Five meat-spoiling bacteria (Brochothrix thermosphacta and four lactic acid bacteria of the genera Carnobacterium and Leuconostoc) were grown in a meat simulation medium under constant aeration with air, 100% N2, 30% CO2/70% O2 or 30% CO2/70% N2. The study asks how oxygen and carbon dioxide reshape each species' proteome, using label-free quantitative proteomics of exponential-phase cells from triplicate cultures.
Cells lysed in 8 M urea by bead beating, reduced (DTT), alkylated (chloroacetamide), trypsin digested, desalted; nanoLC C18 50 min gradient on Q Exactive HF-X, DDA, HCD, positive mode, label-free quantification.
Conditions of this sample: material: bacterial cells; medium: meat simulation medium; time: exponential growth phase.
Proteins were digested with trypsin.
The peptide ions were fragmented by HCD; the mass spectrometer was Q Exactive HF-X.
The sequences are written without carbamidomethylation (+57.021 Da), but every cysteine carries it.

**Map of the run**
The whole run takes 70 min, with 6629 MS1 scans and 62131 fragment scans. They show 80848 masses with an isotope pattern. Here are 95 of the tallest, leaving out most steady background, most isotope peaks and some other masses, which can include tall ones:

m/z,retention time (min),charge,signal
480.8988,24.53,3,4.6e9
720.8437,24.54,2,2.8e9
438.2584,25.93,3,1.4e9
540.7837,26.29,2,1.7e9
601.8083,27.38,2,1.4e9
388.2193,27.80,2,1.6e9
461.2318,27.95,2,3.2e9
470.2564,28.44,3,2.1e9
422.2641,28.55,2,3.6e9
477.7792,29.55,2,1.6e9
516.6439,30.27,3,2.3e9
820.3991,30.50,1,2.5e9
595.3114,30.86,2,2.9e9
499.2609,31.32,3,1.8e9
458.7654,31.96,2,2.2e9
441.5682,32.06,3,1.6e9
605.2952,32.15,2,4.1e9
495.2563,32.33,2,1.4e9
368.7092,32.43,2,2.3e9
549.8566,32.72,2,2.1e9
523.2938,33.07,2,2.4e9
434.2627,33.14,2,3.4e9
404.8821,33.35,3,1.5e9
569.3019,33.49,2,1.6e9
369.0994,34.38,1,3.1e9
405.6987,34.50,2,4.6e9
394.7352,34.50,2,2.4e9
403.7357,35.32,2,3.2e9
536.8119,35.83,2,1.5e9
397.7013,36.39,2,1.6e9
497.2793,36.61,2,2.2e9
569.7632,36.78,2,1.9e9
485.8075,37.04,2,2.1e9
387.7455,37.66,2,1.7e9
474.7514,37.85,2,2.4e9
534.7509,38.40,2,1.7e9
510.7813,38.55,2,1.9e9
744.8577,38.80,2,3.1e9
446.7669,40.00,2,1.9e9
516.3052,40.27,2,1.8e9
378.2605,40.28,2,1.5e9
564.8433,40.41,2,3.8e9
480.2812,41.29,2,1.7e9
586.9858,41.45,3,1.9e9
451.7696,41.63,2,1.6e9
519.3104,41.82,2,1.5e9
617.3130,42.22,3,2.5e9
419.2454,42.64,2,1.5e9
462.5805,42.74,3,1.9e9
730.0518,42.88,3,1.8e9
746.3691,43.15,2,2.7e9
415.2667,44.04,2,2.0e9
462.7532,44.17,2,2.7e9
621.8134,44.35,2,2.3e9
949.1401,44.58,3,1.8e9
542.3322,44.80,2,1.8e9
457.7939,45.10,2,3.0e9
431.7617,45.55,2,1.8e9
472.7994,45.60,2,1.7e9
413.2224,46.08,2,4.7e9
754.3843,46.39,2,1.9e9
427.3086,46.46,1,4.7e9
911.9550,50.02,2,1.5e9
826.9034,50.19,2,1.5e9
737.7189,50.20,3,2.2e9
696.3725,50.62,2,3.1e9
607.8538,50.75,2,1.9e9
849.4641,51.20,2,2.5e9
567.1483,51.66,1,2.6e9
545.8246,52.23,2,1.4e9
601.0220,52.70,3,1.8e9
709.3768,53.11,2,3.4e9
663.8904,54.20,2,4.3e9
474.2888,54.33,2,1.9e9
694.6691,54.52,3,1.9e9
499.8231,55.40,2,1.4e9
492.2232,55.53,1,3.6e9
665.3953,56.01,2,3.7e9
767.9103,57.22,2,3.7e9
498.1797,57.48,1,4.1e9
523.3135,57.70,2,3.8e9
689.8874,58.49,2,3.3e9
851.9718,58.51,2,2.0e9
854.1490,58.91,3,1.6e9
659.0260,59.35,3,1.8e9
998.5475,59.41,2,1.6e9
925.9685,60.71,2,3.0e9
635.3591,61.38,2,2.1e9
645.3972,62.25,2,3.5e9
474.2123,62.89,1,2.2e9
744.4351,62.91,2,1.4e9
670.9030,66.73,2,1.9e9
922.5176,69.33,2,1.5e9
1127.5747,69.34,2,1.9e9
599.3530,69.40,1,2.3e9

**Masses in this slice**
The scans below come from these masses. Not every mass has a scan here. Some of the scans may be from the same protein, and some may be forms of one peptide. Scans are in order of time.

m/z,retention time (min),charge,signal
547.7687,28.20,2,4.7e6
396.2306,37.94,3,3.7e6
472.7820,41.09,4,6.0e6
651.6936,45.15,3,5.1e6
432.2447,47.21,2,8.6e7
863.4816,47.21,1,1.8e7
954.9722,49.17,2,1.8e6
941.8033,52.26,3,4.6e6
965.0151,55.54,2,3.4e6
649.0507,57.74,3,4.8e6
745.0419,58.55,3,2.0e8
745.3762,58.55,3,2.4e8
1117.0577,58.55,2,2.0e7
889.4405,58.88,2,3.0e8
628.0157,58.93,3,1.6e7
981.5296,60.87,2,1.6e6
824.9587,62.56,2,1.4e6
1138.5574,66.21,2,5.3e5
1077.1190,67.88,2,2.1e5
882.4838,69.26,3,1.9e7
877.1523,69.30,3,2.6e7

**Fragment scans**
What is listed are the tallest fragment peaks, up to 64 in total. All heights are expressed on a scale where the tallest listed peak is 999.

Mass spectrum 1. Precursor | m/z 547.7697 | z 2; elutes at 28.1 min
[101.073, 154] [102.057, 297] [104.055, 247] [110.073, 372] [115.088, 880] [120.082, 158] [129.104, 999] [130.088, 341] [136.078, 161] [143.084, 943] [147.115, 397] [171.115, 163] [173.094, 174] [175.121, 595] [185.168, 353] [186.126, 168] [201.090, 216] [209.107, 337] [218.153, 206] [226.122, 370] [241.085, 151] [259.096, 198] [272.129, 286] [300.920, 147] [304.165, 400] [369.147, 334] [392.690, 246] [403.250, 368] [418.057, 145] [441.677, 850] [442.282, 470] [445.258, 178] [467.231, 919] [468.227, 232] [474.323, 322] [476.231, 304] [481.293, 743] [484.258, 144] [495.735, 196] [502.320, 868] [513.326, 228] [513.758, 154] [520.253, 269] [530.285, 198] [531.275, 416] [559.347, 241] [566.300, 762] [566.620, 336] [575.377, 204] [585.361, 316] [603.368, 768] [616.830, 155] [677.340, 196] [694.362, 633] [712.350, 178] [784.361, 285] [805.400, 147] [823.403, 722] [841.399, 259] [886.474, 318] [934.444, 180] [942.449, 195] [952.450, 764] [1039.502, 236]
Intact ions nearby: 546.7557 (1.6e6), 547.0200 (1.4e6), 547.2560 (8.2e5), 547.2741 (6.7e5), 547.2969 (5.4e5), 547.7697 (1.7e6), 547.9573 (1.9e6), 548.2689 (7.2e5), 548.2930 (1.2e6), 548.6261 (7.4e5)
Assignment: AAEEQVYER
Estimated probability: 99%
Other candidates: none
From: UvrABC system protein C (uvrC, A0AAW9JQI7)
Peaks accounted for:
101.07	immonium Q
102.06	immonium E
115.09	a2
136.08	immonium Y
143.08	b2
175.12	y1
272.13	b3
304.17	y2
467.23	y3
566.30	y4
677.34	y5-NH3
694.36	y5
805.40	y6-H2O
823.40	y6
934.44	y7-H2O
952.45	y7
Looks chimeric with: RVFVTPTENNHEAK (3+, m/z 547.96): y1 147.12, y2 218.15, b3 403.25, y4 484.26, b4 502.32, b5 603.37, y6 712.35

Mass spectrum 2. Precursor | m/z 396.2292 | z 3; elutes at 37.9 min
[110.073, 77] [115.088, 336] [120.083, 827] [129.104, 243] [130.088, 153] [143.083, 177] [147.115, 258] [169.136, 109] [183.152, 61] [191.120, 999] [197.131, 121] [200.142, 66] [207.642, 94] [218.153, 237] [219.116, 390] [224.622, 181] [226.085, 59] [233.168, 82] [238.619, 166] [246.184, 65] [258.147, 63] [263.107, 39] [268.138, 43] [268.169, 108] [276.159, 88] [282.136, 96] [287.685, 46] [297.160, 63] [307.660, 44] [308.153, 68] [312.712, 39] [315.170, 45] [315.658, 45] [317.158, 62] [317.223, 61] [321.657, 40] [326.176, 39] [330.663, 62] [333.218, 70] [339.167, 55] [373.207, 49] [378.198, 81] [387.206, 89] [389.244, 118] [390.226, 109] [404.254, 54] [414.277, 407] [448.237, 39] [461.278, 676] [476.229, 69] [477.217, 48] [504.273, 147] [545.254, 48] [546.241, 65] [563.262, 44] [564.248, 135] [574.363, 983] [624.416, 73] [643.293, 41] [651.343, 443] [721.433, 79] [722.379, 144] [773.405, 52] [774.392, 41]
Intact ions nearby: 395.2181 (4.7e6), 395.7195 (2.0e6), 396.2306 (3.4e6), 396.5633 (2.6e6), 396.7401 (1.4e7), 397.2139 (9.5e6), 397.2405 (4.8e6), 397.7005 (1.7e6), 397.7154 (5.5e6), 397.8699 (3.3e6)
Assignment: QD(-h2o)LHSPLPVAK
Estimated probability: 45%
Other candidates: QDLHS(-h2o)PLPVAK - 40%; none of these - 15%
From: ATP synthase subunit alpha (atpA, A0AAW9K0G7)
Peaks accounted for, taking the likeliest candidate:
110.07	immonium H
129.10	y1-H2O
130.09	y1-NH3
147.12	y1
200.14	y2-H2O
207.64	y4²⁺
218.15	y2
226.09	b2
238.62	b4²⁺
268.17	int PVA
282.14	b5²⁺
312.71	y6²⁺
317.22	y3
321.66	b6-H2O²⁺
330.66	b6²⁺
339.17	b3
378.20	b7-H2O²⁺
387.21	b7²⁺
390.23	precursor-H2O³⁺
414.28	y4
448.24	a4
476.23	b4
545.25	b5-H2O
546.24	b5-NH3
563.26	b5
624.42	y6
643.29	b6-NH3
773.41	b7

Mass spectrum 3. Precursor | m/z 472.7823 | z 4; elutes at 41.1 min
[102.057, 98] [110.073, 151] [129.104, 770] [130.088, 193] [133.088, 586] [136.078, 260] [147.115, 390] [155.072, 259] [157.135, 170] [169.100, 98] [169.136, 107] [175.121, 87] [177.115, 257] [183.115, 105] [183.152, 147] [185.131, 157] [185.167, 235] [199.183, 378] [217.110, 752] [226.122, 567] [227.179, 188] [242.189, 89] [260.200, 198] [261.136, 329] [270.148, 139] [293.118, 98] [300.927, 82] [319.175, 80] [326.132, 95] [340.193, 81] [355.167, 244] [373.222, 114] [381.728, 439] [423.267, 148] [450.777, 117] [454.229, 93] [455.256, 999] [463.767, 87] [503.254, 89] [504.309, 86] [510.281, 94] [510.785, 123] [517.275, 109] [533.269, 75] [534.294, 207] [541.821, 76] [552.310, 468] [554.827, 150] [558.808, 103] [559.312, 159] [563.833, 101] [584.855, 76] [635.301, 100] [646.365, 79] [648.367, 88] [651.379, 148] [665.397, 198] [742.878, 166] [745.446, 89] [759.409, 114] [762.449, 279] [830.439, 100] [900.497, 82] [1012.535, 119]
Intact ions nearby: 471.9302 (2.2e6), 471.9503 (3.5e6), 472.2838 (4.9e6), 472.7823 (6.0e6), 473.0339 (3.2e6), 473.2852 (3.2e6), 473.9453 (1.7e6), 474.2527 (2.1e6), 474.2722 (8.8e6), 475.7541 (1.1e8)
Assignment: ILKGESKPATTPIEYLK
Estimated probability: 90%
Other candidates: none
From: Tryptophan ABC transporter substrate-binding protein (trpX, A0AAW9K018)
Peaks accounted for:
102.06	immonium E
129.10	y1-H2O
130.09	y1-NH3
136.08	immonium Y
147.12	y1
169.14	b3-H2O²⁺
199.18	a2
227.18	b2
242.19	y2-H2O
260.20	y2
270.15	int PAT
340.19	int PIE
381.73	y6²⁺
423.27	y3
503.25	int PIEY
504.31	b10-H2O²⁺
534.29	y4-H2O
552.31	y4
554.83	b11-H2O²⁺
563.83	b11²⁺
648.37	y5-NH3
665.40	y5
762.45	y6

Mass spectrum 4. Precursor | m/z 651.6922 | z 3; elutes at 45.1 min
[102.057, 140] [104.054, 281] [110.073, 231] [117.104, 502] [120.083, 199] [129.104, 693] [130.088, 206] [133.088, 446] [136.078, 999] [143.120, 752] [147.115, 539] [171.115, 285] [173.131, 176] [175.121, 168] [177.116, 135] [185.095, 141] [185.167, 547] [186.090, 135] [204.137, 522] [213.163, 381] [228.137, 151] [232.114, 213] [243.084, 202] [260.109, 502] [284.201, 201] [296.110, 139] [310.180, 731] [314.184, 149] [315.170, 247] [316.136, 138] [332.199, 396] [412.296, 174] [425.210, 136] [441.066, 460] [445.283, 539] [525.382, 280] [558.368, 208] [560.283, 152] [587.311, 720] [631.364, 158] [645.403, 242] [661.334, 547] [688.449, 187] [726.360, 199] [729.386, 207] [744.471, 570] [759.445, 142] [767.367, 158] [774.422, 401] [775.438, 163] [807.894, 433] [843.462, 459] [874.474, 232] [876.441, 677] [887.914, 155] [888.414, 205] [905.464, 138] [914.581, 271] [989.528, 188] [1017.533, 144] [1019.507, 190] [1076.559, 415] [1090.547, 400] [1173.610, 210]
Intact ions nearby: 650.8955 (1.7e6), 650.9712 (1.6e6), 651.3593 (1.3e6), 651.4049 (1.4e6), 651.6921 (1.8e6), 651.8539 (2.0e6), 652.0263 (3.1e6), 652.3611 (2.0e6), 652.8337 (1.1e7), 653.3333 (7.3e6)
Assignment: KIGIIYSSSEDNSIIQGK selected as M+1
Estimated probability: 99%
Other candidates: none
From: Tryptophan ABC transporter substrate-binding protein (trpX, A0AAW9K018)
Peaks accounted for:
102.06	immonium E
129.10	y1-H2O
130.09	y1-NH3
136.08	immonium Y
147.12	y1
204.14	y2
284.20	int IGI
314.18	y3-H2O
315.17	y3-NH3
332.20	y3
412.30	b4
445.28	y4
525.38	b5
558.37	y5
645.40	y6
688.45	b6
759.45	y7
874.47	y8
1090.55	y10

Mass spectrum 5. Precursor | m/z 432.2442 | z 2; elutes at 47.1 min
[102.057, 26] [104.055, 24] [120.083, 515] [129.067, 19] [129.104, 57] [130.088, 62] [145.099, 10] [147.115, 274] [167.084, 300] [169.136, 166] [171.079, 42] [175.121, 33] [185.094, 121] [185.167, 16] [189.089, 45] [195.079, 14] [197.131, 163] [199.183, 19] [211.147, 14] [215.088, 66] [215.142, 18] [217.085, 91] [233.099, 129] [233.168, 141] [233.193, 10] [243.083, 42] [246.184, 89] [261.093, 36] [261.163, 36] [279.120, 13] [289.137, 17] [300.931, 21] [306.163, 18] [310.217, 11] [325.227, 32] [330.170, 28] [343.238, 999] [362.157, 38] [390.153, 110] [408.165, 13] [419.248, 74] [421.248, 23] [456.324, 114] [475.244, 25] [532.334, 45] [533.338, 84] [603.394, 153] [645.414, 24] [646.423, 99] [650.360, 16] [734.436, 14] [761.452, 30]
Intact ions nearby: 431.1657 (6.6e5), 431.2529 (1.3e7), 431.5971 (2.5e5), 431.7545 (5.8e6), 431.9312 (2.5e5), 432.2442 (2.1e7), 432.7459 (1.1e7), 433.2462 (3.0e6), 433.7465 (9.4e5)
Assignment: EMFIPVK
Estimated probability: 99%
Other candidates: none
From: ATP synthase subunit alpha (atpA, A0AAW9K0G7)
Peaks accounted for:
102.06	a1
104.06	immonium M
120.08	immonium F
129.10	y1-H2O
130.09	y1-NH3
147.12	y1
169.14	int PV-CO
197.13	int PV
211.15	int IP
233.10	a2
233.17	int FI-CO
243.08	b2-H2O
246.18	y2
261.09	b2
261.16	int FI
279.12	int MF
310.22	int IPV
325.23	y3-H2O
343.24	y3
390.15	b3-H2O
408.17	b3
456.32	y4
603.39	y5
734.44	y6

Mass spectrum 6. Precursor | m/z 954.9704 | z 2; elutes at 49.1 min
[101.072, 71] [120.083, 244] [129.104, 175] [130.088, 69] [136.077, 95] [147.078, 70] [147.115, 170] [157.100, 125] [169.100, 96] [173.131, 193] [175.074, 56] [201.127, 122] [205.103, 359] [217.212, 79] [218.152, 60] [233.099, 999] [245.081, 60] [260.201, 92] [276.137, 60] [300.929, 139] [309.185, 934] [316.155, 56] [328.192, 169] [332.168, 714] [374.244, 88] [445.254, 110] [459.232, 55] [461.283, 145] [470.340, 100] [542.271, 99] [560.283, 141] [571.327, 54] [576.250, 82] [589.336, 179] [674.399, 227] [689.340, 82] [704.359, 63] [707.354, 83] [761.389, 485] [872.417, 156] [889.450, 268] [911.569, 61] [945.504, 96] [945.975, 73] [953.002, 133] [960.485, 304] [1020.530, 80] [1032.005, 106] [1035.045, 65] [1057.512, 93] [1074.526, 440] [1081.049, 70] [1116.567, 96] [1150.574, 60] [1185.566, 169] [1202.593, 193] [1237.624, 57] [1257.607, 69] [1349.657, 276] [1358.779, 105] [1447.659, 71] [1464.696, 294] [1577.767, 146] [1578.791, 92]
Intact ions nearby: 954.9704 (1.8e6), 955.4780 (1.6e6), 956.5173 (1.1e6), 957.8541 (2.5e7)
Assignment: TMVLDFQNAQGDQSNLK
Estimated probability: 99%
Other candidates: none
From: Tryptophan ABC transporter substrate-binding protein (trpX, A0AAW9K018)
Peaks accounted for:
101.07	immonium Q
120.08	immonium F
129.10	y1-H2O
130.09	y1-NH3
147.12	y1
205.10	a2
233.10	b2
260.20	y2
276.14	int FQ
328.19	int VLD
332.17	b3
374.24	y3
445.25	b4
459.23	int MVLD
461.28	y4
542.27	b5-H2O
560.28	b5
571.33	y5-H2O
589.34	y5
689.34	b6-H2O
707.35	b6
761.39	y7
872.42	y8-NH3
889.45	y8
945.98	precursor-H2O²⁺
960.49	y9
1057.51	y10-NH3
1074.53	y10
1185.57	y11-NH3
1202.59	y11
1349.66	y12
1447.66	y13-NH3
1464.70	y13
1577.77	y14

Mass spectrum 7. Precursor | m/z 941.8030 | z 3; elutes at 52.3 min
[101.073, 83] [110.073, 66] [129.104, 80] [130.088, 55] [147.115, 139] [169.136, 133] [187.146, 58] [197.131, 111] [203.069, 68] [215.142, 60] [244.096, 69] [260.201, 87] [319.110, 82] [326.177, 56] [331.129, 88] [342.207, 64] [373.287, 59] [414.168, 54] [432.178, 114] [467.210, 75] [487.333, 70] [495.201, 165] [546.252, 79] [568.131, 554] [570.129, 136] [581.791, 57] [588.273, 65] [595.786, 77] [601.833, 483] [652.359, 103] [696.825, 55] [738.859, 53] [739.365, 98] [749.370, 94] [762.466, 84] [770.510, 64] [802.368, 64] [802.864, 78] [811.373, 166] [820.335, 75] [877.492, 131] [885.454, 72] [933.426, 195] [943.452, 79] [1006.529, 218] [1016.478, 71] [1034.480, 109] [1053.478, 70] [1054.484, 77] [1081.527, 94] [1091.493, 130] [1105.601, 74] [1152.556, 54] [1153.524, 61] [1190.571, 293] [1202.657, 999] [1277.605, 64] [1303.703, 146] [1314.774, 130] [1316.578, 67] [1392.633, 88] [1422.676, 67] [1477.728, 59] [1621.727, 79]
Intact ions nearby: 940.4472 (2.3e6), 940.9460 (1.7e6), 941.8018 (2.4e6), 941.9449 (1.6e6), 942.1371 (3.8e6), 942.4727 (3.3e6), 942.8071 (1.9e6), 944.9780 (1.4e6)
Assignment: DNQHPGGNITGVSDQTPVEDQFNLIK
Estimated probability: 99%
Other candidates: none
From: Tryptophan ABC transporter substrate-binding protein (trpX, A0AAW9K018)
Peaks accounted for:
101.07	immonium Q
110.07	immonium H
129.10	y1-H2O
130.09	y1-NH3
147.12	y1
169.14	int PV-CO
187.15	y3²⁺
197.13	int PV
203.07	int SD
215.14	int IT
244.10	int DQ
260.20	y2
326.18	int PVE
331.13	int SDQ
373.29	y3
432.18	int SDQT
467.21	b9²⁺
487.33	y4
495.20	b4
546.25	b11²⁺
595.79	b12²⁺
601.83	y10²⁺
652.36	y11²⁺
696.83	b14²⁺
762.47	y6
802.37	b16-H2O²⁺
802.86	b16-NH3²⁺
811.37	b16²⁺
820.34	b8
877.49	y7
933.43	b9
1006.53	y8
1016.48	b10-H2O
1034.48	b10
1091.49	b11
1105.60	y9
1190.57	b12
1202.66	y10
1277.61	b13
1303.70	y11
1392.63	b14
1621.73	b16

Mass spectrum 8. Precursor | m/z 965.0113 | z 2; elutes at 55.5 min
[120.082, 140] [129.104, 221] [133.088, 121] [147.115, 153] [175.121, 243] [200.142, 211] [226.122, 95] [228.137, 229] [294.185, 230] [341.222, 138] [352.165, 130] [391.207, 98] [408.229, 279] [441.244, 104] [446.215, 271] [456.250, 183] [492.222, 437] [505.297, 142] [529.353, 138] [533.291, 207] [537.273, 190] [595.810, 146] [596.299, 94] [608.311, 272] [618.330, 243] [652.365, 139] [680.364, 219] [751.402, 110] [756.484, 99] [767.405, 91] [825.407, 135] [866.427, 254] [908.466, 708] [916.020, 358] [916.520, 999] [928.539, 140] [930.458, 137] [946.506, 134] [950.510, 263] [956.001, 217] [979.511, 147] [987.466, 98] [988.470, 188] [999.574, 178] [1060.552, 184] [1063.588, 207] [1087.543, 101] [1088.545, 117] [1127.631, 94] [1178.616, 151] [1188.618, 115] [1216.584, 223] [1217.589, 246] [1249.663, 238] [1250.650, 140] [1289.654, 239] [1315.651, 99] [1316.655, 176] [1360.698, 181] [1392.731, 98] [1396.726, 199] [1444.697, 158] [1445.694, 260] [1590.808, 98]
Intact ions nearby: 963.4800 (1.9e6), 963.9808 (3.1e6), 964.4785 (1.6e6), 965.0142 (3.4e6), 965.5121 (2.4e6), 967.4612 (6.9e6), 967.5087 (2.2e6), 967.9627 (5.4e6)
Assignment: NLLDLATQNSQISLNER
Estimated probability: 90%
Other candidates: none
From: UvrABC system protein C (uvrC, A0AAW9JQI7)
Peaks accounted for:
175.12	y1
200.14	a2
228.14	b2
341.22	b3
456.25	b4
618.33	y5
946.51	y8
1060.55	y9
1188.62	y10
1289.65	y11
1360.70	y12

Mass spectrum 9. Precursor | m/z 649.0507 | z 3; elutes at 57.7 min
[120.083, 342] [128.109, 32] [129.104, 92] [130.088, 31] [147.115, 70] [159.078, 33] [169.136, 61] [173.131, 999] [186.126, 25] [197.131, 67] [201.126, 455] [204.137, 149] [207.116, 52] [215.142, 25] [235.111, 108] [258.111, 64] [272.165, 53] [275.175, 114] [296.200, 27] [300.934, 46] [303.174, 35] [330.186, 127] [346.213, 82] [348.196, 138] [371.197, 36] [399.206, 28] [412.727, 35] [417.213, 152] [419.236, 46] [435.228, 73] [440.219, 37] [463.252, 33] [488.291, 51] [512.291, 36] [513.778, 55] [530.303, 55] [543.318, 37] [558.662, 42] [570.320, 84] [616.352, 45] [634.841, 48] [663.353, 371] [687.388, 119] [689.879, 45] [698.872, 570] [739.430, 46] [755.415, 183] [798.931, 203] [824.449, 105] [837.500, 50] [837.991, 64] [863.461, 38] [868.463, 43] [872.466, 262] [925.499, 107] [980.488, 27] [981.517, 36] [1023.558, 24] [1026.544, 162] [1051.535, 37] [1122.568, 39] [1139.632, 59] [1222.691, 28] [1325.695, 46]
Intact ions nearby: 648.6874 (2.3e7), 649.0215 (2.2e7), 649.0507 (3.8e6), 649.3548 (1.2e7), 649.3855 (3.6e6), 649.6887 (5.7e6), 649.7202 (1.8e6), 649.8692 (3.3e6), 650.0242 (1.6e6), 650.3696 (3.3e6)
Assignment: SAIPVVGVLQLTSHPALDK
Estimated probability: 90%
Other candidates: none
From: Tryptophan ABC transporter substrate-binding protein (trpX, A0AAW9K018)
Peaks accounted for:
129.10	y1-H2O
130.09	y1-NH3
147.12	y1
159.08	b2
272.17	b3
543.32	y5
558.66	y16³⁺
663.35	y6-NH3
739.43	y14²⁺
837.50	y16²⁺
868.46	y8
1222.69	y11
Looks chimeric with: SIFSIAGEITTHAQAAAAGK (3+, m/z 648.69): b2 201.13, y2 204.14, y3 275.18, y4 346.21, b3 348.20, b4 435.23, y6 488.29, y7 616.35, y8 687.39, y9 824.45, y10 925.50, y11 1026.54, y12 1139.63, y14 1325.70

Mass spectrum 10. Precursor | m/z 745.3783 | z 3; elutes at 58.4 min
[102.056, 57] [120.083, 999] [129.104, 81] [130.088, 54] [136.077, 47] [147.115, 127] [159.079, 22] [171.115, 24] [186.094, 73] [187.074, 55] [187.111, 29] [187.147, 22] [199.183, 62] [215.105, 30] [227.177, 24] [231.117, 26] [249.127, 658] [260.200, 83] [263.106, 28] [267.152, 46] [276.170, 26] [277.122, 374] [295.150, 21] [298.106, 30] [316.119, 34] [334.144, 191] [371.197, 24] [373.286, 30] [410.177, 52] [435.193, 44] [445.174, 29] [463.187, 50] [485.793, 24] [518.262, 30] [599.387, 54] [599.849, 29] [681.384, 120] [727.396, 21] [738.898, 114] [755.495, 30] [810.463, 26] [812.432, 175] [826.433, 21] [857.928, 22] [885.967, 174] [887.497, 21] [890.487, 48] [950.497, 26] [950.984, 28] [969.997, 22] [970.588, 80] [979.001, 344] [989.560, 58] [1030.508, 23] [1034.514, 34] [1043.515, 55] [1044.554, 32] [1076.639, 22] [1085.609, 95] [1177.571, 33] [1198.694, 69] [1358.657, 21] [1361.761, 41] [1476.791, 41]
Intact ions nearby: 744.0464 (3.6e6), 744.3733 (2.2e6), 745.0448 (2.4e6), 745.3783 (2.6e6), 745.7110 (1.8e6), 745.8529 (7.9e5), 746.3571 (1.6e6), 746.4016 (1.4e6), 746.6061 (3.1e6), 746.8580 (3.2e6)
Assignment: FEGEFFDYLDSQRPEILK selected as M+1
Estimated probability: 99%
Other candidates: none
From: ATP synthase subunit alpha (atpA, A0AAW9K0G7)
Peaks accounted for:
102.06	immonium E
120.08	immonium F
129.10	y1-H2O
130.09	y1-NH3
136.08	immonium Y
147.12	y1
159.08	int EG-CO
187.07	int EG
187.15	y3²⁺
199.18	int IL-CO
227.18	int IL
249.13	a2
260.20	y2
263.11	int FD
267.15	int FF-CO
277.12	b2
295.15	int FF
298.11	int EGE-H2O
316.12	int EGE
334.14	b3
373.29	y3
410.18	int FFD
435.19	a4
445.17	b4-H2O
463.19	b4
485.79	y8²⁺
599.39	y5
599.85	y10²⁺
681.38	y11²⁺
738.90	y12²⁺
755.50	y6
812.43	y13²⁺
885.97	y14²⁺
950.50	y15²⁺
970.00	y16-H2O²⁺
970.59	y8
979.00	y16²⁺
1034.51	y17-H2O²⁺
1043.52	y17²⁺
1085.61	y9
1198.69	y10
1361.76	y11
1476.79	y12

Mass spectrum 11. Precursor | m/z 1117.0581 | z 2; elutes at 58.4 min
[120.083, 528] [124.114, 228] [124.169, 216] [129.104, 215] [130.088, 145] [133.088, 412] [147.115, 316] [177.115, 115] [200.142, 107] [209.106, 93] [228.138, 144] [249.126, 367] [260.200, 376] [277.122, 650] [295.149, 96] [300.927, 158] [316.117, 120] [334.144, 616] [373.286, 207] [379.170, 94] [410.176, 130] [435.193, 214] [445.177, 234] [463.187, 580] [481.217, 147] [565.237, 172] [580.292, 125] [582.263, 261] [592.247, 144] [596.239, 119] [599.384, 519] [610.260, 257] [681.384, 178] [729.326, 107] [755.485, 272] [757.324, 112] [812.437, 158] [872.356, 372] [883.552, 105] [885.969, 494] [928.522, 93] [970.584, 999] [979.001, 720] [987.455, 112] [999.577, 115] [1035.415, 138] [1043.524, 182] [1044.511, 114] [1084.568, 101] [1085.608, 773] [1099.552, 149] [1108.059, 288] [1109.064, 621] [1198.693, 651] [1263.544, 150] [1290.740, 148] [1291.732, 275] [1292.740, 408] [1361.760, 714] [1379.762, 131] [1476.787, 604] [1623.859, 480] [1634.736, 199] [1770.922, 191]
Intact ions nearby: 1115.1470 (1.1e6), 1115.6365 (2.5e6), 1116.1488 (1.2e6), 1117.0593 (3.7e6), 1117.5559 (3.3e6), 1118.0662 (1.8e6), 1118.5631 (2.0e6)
Assignment: FEGEFFDYLDSQRPEILK
Estimated probability: 99%
Other candidates: none
From: ATP synthase subunit alpha (atpA, A0AAW9K0G7)
Peaks accounted for:
120.08	immonium F
129.10	y1-H2O
130.09	y1-NH3
147.12	y1
249.13	a2
260.20	y2
277.12	b2
295.15	int FF
316.12	int EGE
334.14	b3
373.29	y3
410.18	int FFD
435.19	a4
445.18	b4-H2O
463.19	b4
481.22	int GEFF
582.26	a5
592.25	b5-H2O
599.38	y5
610.26	b5
681.38	y11²⁺
755.49	y6
757.32	b6
812.44	y13²⁺
872.36	b7
883.55	y7
885.97	y14²⁺
970.58	y8
979.00	y16²⁺
987.46	b16²⁺
1035.42	b8
1043.52	y17²⁺
1085.61	y9
1108.06	precursor-H2O²⁺
1198.69	y10
1263.54	b10
1361.76	y11
1476.79	y12
1623.86	y13
1634.74	b13
1770.92	y14

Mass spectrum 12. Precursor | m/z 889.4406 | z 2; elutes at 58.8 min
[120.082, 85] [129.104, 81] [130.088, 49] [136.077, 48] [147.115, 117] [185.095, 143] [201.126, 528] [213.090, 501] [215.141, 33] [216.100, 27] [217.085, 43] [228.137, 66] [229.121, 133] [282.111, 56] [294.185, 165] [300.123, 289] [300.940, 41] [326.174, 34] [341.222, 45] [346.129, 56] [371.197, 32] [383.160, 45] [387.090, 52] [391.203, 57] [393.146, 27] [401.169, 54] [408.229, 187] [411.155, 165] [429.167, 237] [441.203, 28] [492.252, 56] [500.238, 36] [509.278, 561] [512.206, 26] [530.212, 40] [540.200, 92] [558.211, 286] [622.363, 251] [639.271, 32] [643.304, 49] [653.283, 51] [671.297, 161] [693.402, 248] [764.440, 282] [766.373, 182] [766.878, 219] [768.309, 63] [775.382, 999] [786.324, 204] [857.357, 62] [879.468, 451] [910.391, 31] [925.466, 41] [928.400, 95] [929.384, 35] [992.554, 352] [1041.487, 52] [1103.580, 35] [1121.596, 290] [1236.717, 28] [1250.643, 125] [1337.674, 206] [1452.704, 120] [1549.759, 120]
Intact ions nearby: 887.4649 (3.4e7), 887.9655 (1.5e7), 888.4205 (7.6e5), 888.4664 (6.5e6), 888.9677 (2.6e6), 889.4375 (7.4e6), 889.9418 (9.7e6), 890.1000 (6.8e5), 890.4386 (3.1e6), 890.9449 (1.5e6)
Assignment: DLPDSEELDAAITNFK
Estimated probability: 99%
Other candidates: none
From: ATP synthase subunit alpha (atpA, A0AAW9K0G7)
Peaks accounted for:
120.08	immonium F
129.10	y1-H2O
130.09	y1-NH3
147.12	y1
185.10	int PD-CO
201.13	a2
213.09	int PD
215.14	int IT
216.10	int TN
217.09	int SE
229.12	b2
282.11	int PDS-H2O
294.19	y2
300.12	int PDS
326.17	b3
346.13	int SEE
371.20	int LDAA
391.20	y3-NH3
408.23	y3
429.17	int PDSE
441.20	b4
492.25	y4-NH3
509.28	y4
558.21	int PDSEE
622.36	y5
639.27	b6-H2O
671.30	int PDSEEL
693.40	y6
764.44	y7
766.37	y14-H2O²⁺
766.88	y14-H2O²⁺ isotope
768.31	b7-H2O
775.38	y14²⁺
786.32	b7
879.47	y8
992.55	y9
1103.58	y10-H2O
1121.60	y10
1250.64	y11
1337.67	y12
1452.70	y13
1549.76	y14

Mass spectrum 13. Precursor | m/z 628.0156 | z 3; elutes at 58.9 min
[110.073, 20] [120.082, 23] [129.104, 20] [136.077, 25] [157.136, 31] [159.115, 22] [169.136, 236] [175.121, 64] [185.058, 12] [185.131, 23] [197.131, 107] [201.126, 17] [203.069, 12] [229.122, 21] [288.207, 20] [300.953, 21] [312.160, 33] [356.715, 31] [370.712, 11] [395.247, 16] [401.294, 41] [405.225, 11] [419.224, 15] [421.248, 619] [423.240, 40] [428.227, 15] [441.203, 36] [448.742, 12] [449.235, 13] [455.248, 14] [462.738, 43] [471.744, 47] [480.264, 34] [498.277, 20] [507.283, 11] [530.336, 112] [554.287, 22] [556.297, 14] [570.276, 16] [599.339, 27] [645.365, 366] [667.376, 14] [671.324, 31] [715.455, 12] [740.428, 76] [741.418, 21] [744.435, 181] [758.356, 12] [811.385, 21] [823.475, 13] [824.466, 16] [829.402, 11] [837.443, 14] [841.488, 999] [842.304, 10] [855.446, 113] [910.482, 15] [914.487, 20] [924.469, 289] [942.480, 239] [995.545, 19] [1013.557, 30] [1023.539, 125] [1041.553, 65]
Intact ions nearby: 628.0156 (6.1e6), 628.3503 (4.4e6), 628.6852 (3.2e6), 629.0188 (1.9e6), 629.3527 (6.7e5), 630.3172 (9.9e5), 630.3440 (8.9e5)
Assignment: ALTHGFLDSVPVDEILR
Estimated probability: 99%
Other candidates: none
From: ATP synthase subunit alpha (atpA, A0AAW9K0G7)
Peaks accounted for:
110.07	immonium H
120.08	immonium F
157.14	a2
169.14	int VP-CO
175.12	y1
185.06	int DS-H2O
185.13	b2
197.13	int VP
201.13	int LD-CO
203.07	int DS
229.12	int LD
288.21	y2
312.16	int PVD
370.71	b7²⁺
395.25	a4
401.29	y3
419.22	b8-H2O²⁺
421.25	y7²⁺
423.24	b4
428.23	b8²⁺
441.20	int PVDE
455.25	int HGFL
462.74	b9-H2O²⁺
471.74	b9²⁺
480.26	b5
530.34	y4
554.29	int PVDEI
645.37	y5
667.38	int PVDEIL
744.44	y6
823.48	y7-H2O
824.47	y7-NH3
837.44	b8-H2O
841.49	y7
855.45	b8
914.49	a9
924.47	b9-H2O
942.48	b9
1013.56	a10
1023.54	b10-H2O
1041.55	b10

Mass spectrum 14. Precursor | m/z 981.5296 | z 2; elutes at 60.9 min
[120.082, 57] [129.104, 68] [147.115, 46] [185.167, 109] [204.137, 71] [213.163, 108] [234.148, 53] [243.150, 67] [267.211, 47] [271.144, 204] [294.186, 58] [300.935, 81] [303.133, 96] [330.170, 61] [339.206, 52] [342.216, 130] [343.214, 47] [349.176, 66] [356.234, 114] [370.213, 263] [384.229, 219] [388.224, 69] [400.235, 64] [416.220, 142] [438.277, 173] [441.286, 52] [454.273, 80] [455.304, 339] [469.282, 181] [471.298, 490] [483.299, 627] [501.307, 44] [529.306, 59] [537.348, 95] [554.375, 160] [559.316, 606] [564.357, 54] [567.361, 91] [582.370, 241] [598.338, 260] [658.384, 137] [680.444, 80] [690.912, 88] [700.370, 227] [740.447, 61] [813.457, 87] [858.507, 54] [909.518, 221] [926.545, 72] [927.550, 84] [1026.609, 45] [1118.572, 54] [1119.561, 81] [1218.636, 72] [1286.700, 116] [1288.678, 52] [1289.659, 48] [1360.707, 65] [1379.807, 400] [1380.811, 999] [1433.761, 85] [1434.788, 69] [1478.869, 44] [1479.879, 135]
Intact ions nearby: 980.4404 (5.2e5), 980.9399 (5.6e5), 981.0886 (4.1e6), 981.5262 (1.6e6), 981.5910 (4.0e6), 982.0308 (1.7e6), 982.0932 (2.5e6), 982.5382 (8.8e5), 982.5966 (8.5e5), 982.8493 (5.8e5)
Assignment: TSNLLFGEELTVVPIDSK
Estimated probability: 90%
Other candidates: none
From: UvrABC system protein C (uvrC, A0AAW9JQI7)
Peaks accounted for:
120.08	immonium F
129.10	y1-H2O
147.12	y1
234.15	y2
303.13	b3
349.18	y3
388.22	a4
416.22	b4
501.31	a5
529.31	b5
559.32	y5
658.38	y6
858.51	y8
1286.70	y12
1433.76	y13

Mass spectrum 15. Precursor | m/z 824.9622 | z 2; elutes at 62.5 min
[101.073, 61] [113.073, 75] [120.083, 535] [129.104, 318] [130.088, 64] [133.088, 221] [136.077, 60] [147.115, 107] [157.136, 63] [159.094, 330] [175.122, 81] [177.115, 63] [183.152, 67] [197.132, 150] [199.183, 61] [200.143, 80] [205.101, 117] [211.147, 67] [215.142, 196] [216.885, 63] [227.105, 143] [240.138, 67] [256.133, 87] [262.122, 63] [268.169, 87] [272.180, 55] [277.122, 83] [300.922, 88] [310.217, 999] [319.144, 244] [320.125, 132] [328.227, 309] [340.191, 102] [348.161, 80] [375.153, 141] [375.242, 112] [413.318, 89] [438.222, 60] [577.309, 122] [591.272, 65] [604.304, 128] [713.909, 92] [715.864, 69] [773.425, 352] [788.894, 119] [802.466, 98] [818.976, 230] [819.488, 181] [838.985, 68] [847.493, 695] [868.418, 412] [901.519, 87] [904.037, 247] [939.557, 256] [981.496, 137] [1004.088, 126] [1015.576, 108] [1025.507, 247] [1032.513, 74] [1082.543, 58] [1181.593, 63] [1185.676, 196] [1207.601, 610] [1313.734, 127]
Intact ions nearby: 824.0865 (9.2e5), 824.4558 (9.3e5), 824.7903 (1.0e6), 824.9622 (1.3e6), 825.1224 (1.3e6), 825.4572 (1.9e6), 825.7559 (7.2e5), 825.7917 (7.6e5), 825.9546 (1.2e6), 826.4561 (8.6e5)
Assignment: LTLLPELPGCYIMK selected as M+1
Estimated probability: 90%
Other candidates: none
From: UvrABC system protein C (uvrC, A0AAW9JQI7)
Peaks accounted for:
129.10	y1-H2O
130.09	y1-NH3
136.08	immonium Y
147.12	y1
197.13	b2-H2O
215.14	b2
268.17	int LPG
310.22	b3-H2O
328.23	b3
340.19	int LPE
604.30	y10²⁺
868.42	y7
981.50	y8
1207.60	y10

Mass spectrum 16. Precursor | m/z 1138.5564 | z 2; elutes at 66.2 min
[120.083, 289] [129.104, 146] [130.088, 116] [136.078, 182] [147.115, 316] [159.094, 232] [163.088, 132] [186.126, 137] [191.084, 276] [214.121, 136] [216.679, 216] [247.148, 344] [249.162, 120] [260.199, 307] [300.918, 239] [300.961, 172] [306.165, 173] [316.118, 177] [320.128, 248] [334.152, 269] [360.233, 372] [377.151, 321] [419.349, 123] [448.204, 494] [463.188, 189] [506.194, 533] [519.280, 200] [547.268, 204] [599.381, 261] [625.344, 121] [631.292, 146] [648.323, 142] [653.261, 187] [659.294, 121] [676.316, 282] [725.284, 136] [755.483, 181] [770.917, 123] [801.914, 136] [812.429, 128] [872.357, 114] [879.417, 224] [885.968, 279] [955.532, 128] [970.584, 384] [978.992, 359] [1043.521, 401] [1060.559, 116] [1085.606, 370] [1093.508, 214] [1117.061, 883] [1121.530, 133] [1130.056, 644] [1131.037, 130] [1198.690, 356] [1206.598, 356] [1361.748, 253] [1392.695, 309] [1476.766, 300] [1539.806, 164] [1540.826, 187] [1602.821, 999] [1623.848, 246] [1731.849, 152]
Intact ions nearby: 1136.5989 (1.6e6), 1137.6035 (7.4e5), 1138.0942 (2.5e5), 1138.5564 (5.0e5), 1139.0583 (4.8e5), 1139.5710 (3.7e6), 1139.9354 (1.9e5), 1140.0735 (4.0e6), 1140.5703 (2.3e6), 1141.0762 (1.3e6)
Relative to scan 11, the neutral mass is about 43.00 Da heavier. The peaks in common include that scan's y10, y11, y12, y13, y13²⁺, y14²⁺, y16²⁺ and y17²⁺. Shifted by that mass: scan 11's b3 to 377.15, b4 to 506.19, b5 to 653.26.
Assignment: (carb)-FEGEFFDYLDSQRPEILK
Estimated probability: 90%
Other candidates: none
From: ATP synthase subunit alpha (atpA, A0AAW9K0G7)
Peaks accounted for:
120.08	immonium F
129.10	y1-H2O
130.09	y1-NH3
136.08	immonium Y
147.12	y1
163.09	a1
191.08	b1
260.20	y2
316.12	int EGE
320.13	b2
377.15	b3
463.19	int EGEF
506.19	b4
599.38	y5
653.26	b5
755.48	y6
812.43	y13²⁺
885.97	y14²⁺
970.58	y8
978.99	y16²⁺
1043.52	y17²⁺
1085.61	y9
1130.06	precursor-NH3²⁺
1198.69	y10
1361.75	y11
1476.77	y12
1623.85	y13

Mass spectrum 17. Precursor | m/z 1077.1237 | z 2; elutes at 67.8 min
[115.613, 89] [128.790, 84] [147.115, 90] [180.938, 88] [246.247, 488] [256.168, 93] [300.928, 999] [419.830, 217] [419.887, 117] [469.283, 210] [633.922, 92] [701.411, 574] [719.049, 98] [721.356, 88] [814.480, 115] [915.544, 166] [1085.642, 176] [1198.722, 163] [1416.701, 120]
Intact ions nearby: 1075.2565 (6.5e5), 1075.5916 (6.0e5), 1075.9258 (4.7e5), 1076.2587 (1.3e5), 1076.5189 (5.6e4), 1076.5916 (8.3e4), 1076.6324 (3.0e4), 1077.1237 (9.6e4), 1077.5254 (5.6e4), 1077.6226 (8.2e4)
Assignment: AALNVLENELGLTIPVAGMVK selected as M+1
Estimated probability: 90%
Other candidates: none
From: UvrABC system protein C (uvrC, A0AAW9JQI7)
Peaks accounted for:
147.12	y1
256.17	b3
469.28	b5
701.41	y7
814.48	y8
915.54	y9
1085.64	y11
1198.72	y12

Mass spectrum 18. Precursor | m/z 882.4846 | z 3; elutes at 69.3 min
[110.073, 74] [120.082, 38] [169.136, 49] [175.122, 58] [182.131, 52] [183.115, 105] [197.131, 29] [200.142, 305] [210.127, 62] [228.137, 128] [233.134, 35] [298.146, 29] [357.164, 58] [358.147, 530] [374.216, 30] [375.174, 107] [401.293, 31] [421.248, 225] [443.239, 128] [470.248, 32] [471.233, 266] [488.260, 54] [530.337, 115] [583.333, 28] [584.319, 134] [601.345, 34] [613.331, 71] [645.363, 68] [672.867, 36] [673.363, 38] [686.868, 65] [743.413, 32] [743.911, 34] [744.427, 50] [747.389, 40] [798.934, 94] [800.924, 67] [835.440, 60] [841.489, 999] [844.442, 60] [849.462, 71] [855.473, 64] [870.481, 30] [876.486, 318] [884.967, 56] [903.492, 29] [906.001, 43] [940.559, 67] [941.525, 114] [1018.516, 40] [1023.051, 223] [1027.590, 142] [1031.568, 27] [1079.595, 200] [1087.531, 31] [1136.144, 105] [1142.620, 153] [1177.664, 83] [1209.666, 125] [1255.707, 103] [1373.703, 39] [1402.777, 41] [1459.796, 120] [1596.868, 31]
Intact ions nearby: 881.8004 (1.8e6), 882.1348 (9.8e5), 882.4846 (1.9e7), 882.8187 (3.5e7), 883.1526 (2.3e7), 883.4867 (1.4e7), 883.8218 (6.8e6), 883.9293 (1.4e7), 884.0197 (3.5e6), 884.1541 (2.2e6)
Against scan 13, this peptide measures about 763.41 Da heavier. Recurring here: scan 13's y1, y3, y4, y5, y7 and y7²⁺.
Assignment: QVM(ox)ILYALTHGFLDSVPVDEILR
Estimated probability: 99%
Other candidates: none
From: ATP synthase subunit alpha (atpA, A0AAW9K0G7)
Peaks accounted for:
110.07	immonium H
120.08	immonium F
169.14	int VP-CO
175.12	y1
197.13	int VP
200.14	a2
210.13	b2-H2O
228.14	b2
357.16	b3-H2O
358.15	b3-NH3
374.22	int M(ox)IL
375.17	b3
401.29	y3
421.25	y7²⁺
470.25	b4-H2O
471.23	b4-NH3
488.26	b4
530.34	y4
583.33	b5-H2O
584.32	b5-NH3
601.35	b5
613.33	b11-H2O²⁺
645.36	y5
686.87	b12-H2O²⁺
743.41	b13-H2O²⁺
743.91	b13-H2O²⁺ isotope
747.39	b6-NH3
798.93	y14²⁺
800.92	b14-H2O²⁺
841.49	y7
844.44	b15-H2O²⁺
849.46	y15²⁺
876.49	precursor-H2O³⁺
906.00	y16²⁺
940.56	y8
941.53	y17²⁺
1023.05	y18²⁺
1027.59	y9
1031.57	b9-H2O
1079.60	y19²⁺
1136.14	y20²⁺
1142.62	y10
1177.66	y21-CH4SO²⁺
1209.67	y21²⁺
1255.71	y11
1373.70	b12-NH3
1402.78	y12
1459.80	y13
1596.87	y14

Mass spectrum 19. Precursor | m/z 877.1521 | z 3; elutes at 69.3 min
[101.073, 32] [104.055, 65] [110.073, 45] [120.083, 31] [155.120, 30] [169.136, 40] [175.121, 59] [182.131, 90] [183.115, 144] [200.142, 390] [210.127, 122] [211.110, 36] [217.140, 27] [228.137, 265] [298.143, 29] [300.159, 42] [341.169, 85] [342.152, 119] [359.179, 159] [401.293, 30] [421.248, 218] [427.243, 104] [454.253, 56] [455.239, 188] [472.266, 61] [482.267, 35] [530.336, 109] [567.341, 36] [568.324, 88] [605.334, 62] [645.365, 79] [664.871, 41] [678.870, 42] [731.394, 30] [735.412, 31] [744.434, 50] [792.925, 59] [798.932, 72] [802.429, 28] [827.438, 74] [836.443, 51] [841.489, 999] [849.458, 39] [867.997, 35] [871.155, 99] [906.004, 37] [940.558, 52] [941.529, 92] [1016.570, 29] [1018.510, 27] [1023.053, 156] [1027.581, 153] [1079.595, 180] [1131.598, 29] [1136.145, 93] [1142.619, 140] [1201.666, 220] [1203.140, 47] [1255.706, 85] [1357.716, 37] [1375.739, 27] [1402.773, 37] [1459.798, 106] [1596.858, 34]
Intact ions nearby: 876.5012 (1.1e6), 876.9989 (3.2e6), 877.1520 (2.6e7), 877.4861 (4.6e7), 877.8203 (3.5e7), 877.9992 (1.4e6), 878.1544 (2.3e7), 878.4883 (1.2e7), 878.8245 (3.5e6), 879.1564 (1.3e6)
Relative to scan 18, the neutral mass is about 16.00 Da lighter. The peaks in common include scan 18's y13, y14, y14²⁺, y15²⁺, y16²⁺, y18²⁺, y19²⁺ and y20²⁺. Moved by the same mass, divided by the ion's charge: that scan's b3 to 359.18, b4 to 472.27, y21²⁺ to 1201.67.
Assignment: QVMILYALTHGFLDSVPVDEILR
Estimated probability: 99%
Other candidates: none
From: ATP synthase subunit alpha (atpA, A0AAW9K0G7)
Peaks accounted for:
101.07	a1
104.06	immonium M
110.07	immonium H
120.08	immonium F
175.12	y1
200.14	a2
210.13	b2-H2O
211.11	b2-NH3
228.14	b2
341.17	b3-H2O
342.15	b3-NH3
359.18	b3
401.29	y3
421.25	y7²⁺
454.25	b4-H2O
455.24	b4-NH3
472.27	b4
530.34	y4
567.34	b5-H2O
568.32	b5-NH3
605.33	b11-H2O²⁺
645.37	y5
678.87	b12-H2O²⁺
731.39	b6-NH3
735.41	b13-H2O²⁺
744.43	y6
792.93	b14-H2O²⁺
798.93	y14²⁺
802.43	b7-NH3
836.44	b15-H2O²⁺
841.49	y7
849.46	y15²⁺
871.16	precursor-H2O³⁺
906.00	y16²⁺
940.56	y8
1016.57	b9-NH3
1023.05	y18²⁺
1079.60	y19²⁺
1136.15	y20²⁺
1142.62	y10
1201.67	y21²⁺
1255.71	y11
1357.72	b12-NH3
1402.77	y12
1459.80	y13
1596.86	y14

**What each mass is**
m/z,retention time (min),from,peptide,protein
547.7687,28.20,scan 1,AAEEQVYER,uvrC
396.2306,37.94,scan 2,QD(-h2o)LHSPLPVAK (site uncertain),atpA
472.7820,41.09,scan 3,ILKGESKPATTPIEYLK,trpX
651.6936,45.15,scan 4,KIGIIYSSSEDNSIIQGK selected as M+1,trpX
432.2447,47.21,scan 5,EMFIPVK,atpA
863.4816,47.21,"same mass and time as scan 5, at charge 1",EMFIPVK,atpA
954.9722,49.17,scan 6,TMVLDFQNAQGDQSNLK,trpX
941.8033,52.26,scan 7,DNQHPGGNITGVSDQTPVEDQFNLIK,trpX
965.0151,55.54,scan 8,NLLDLATQNSQISLNER,uvrC
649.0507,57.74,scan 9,SAIPVVGVLQLTSHPALDK,trpX
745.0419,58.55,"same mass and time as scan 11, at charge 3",FEGEFFDYLDSQRPEILK,atpA
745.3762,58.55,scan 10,FEGEFFDYLDSQRPEILK selected as M+1,atpA
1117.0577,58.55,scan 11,FEGEFFDYLDSQRPEILK,atpA
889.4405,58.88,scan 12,DLPDSEELDAAITNFK,atpA
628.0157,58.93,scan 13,ALTHGFLDSVPVDEILR,atpA
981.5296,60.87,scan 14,TSNLLFGEELTVVPIDSK,uvrC
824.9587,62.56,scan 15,LTLLPELPGCYIMK selected as M+1,uvrC
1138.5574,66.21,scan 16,(carb)-FEGEFFDYLDSQRPEILK,atpA
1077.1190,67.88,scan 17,AALNVLENELGLTIPVAGMVK selected as M+1,uvrC
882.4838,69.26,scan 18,QVM(ox)ILYALTHGFLDSVPVDEILR,atpA
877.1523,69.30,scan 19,QVMILYALTHGFLDSVPVDEILR,atpA

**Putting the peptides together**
- Scans 1, 8, 14, 15 and 17: 5 peptides of UvrABC system protein C (uvrC, A0AAW9JQI7). These scans cover residues 10-23, 210-218, 337-353, 463-483 and 489-506 of its 590 residues.
- Scans 2, 5, 10, 11, 12, 13, 16, 18 and 19: 6 peptides of ATP synthase subunit alpha (atpA, A0AAW9K0G7). These scans cover residues 422-473 and 480-502 of its 505 residues.
- Scans 3, 4, 6, 7 and 9: 5 peptides of Tryptophan ABC transporter substrate-binding protein (trpX, A0AAW9K018). These scans cover residues 31-49, 68-84, 134-159, 167-184 and 282-298 of its 328 residues.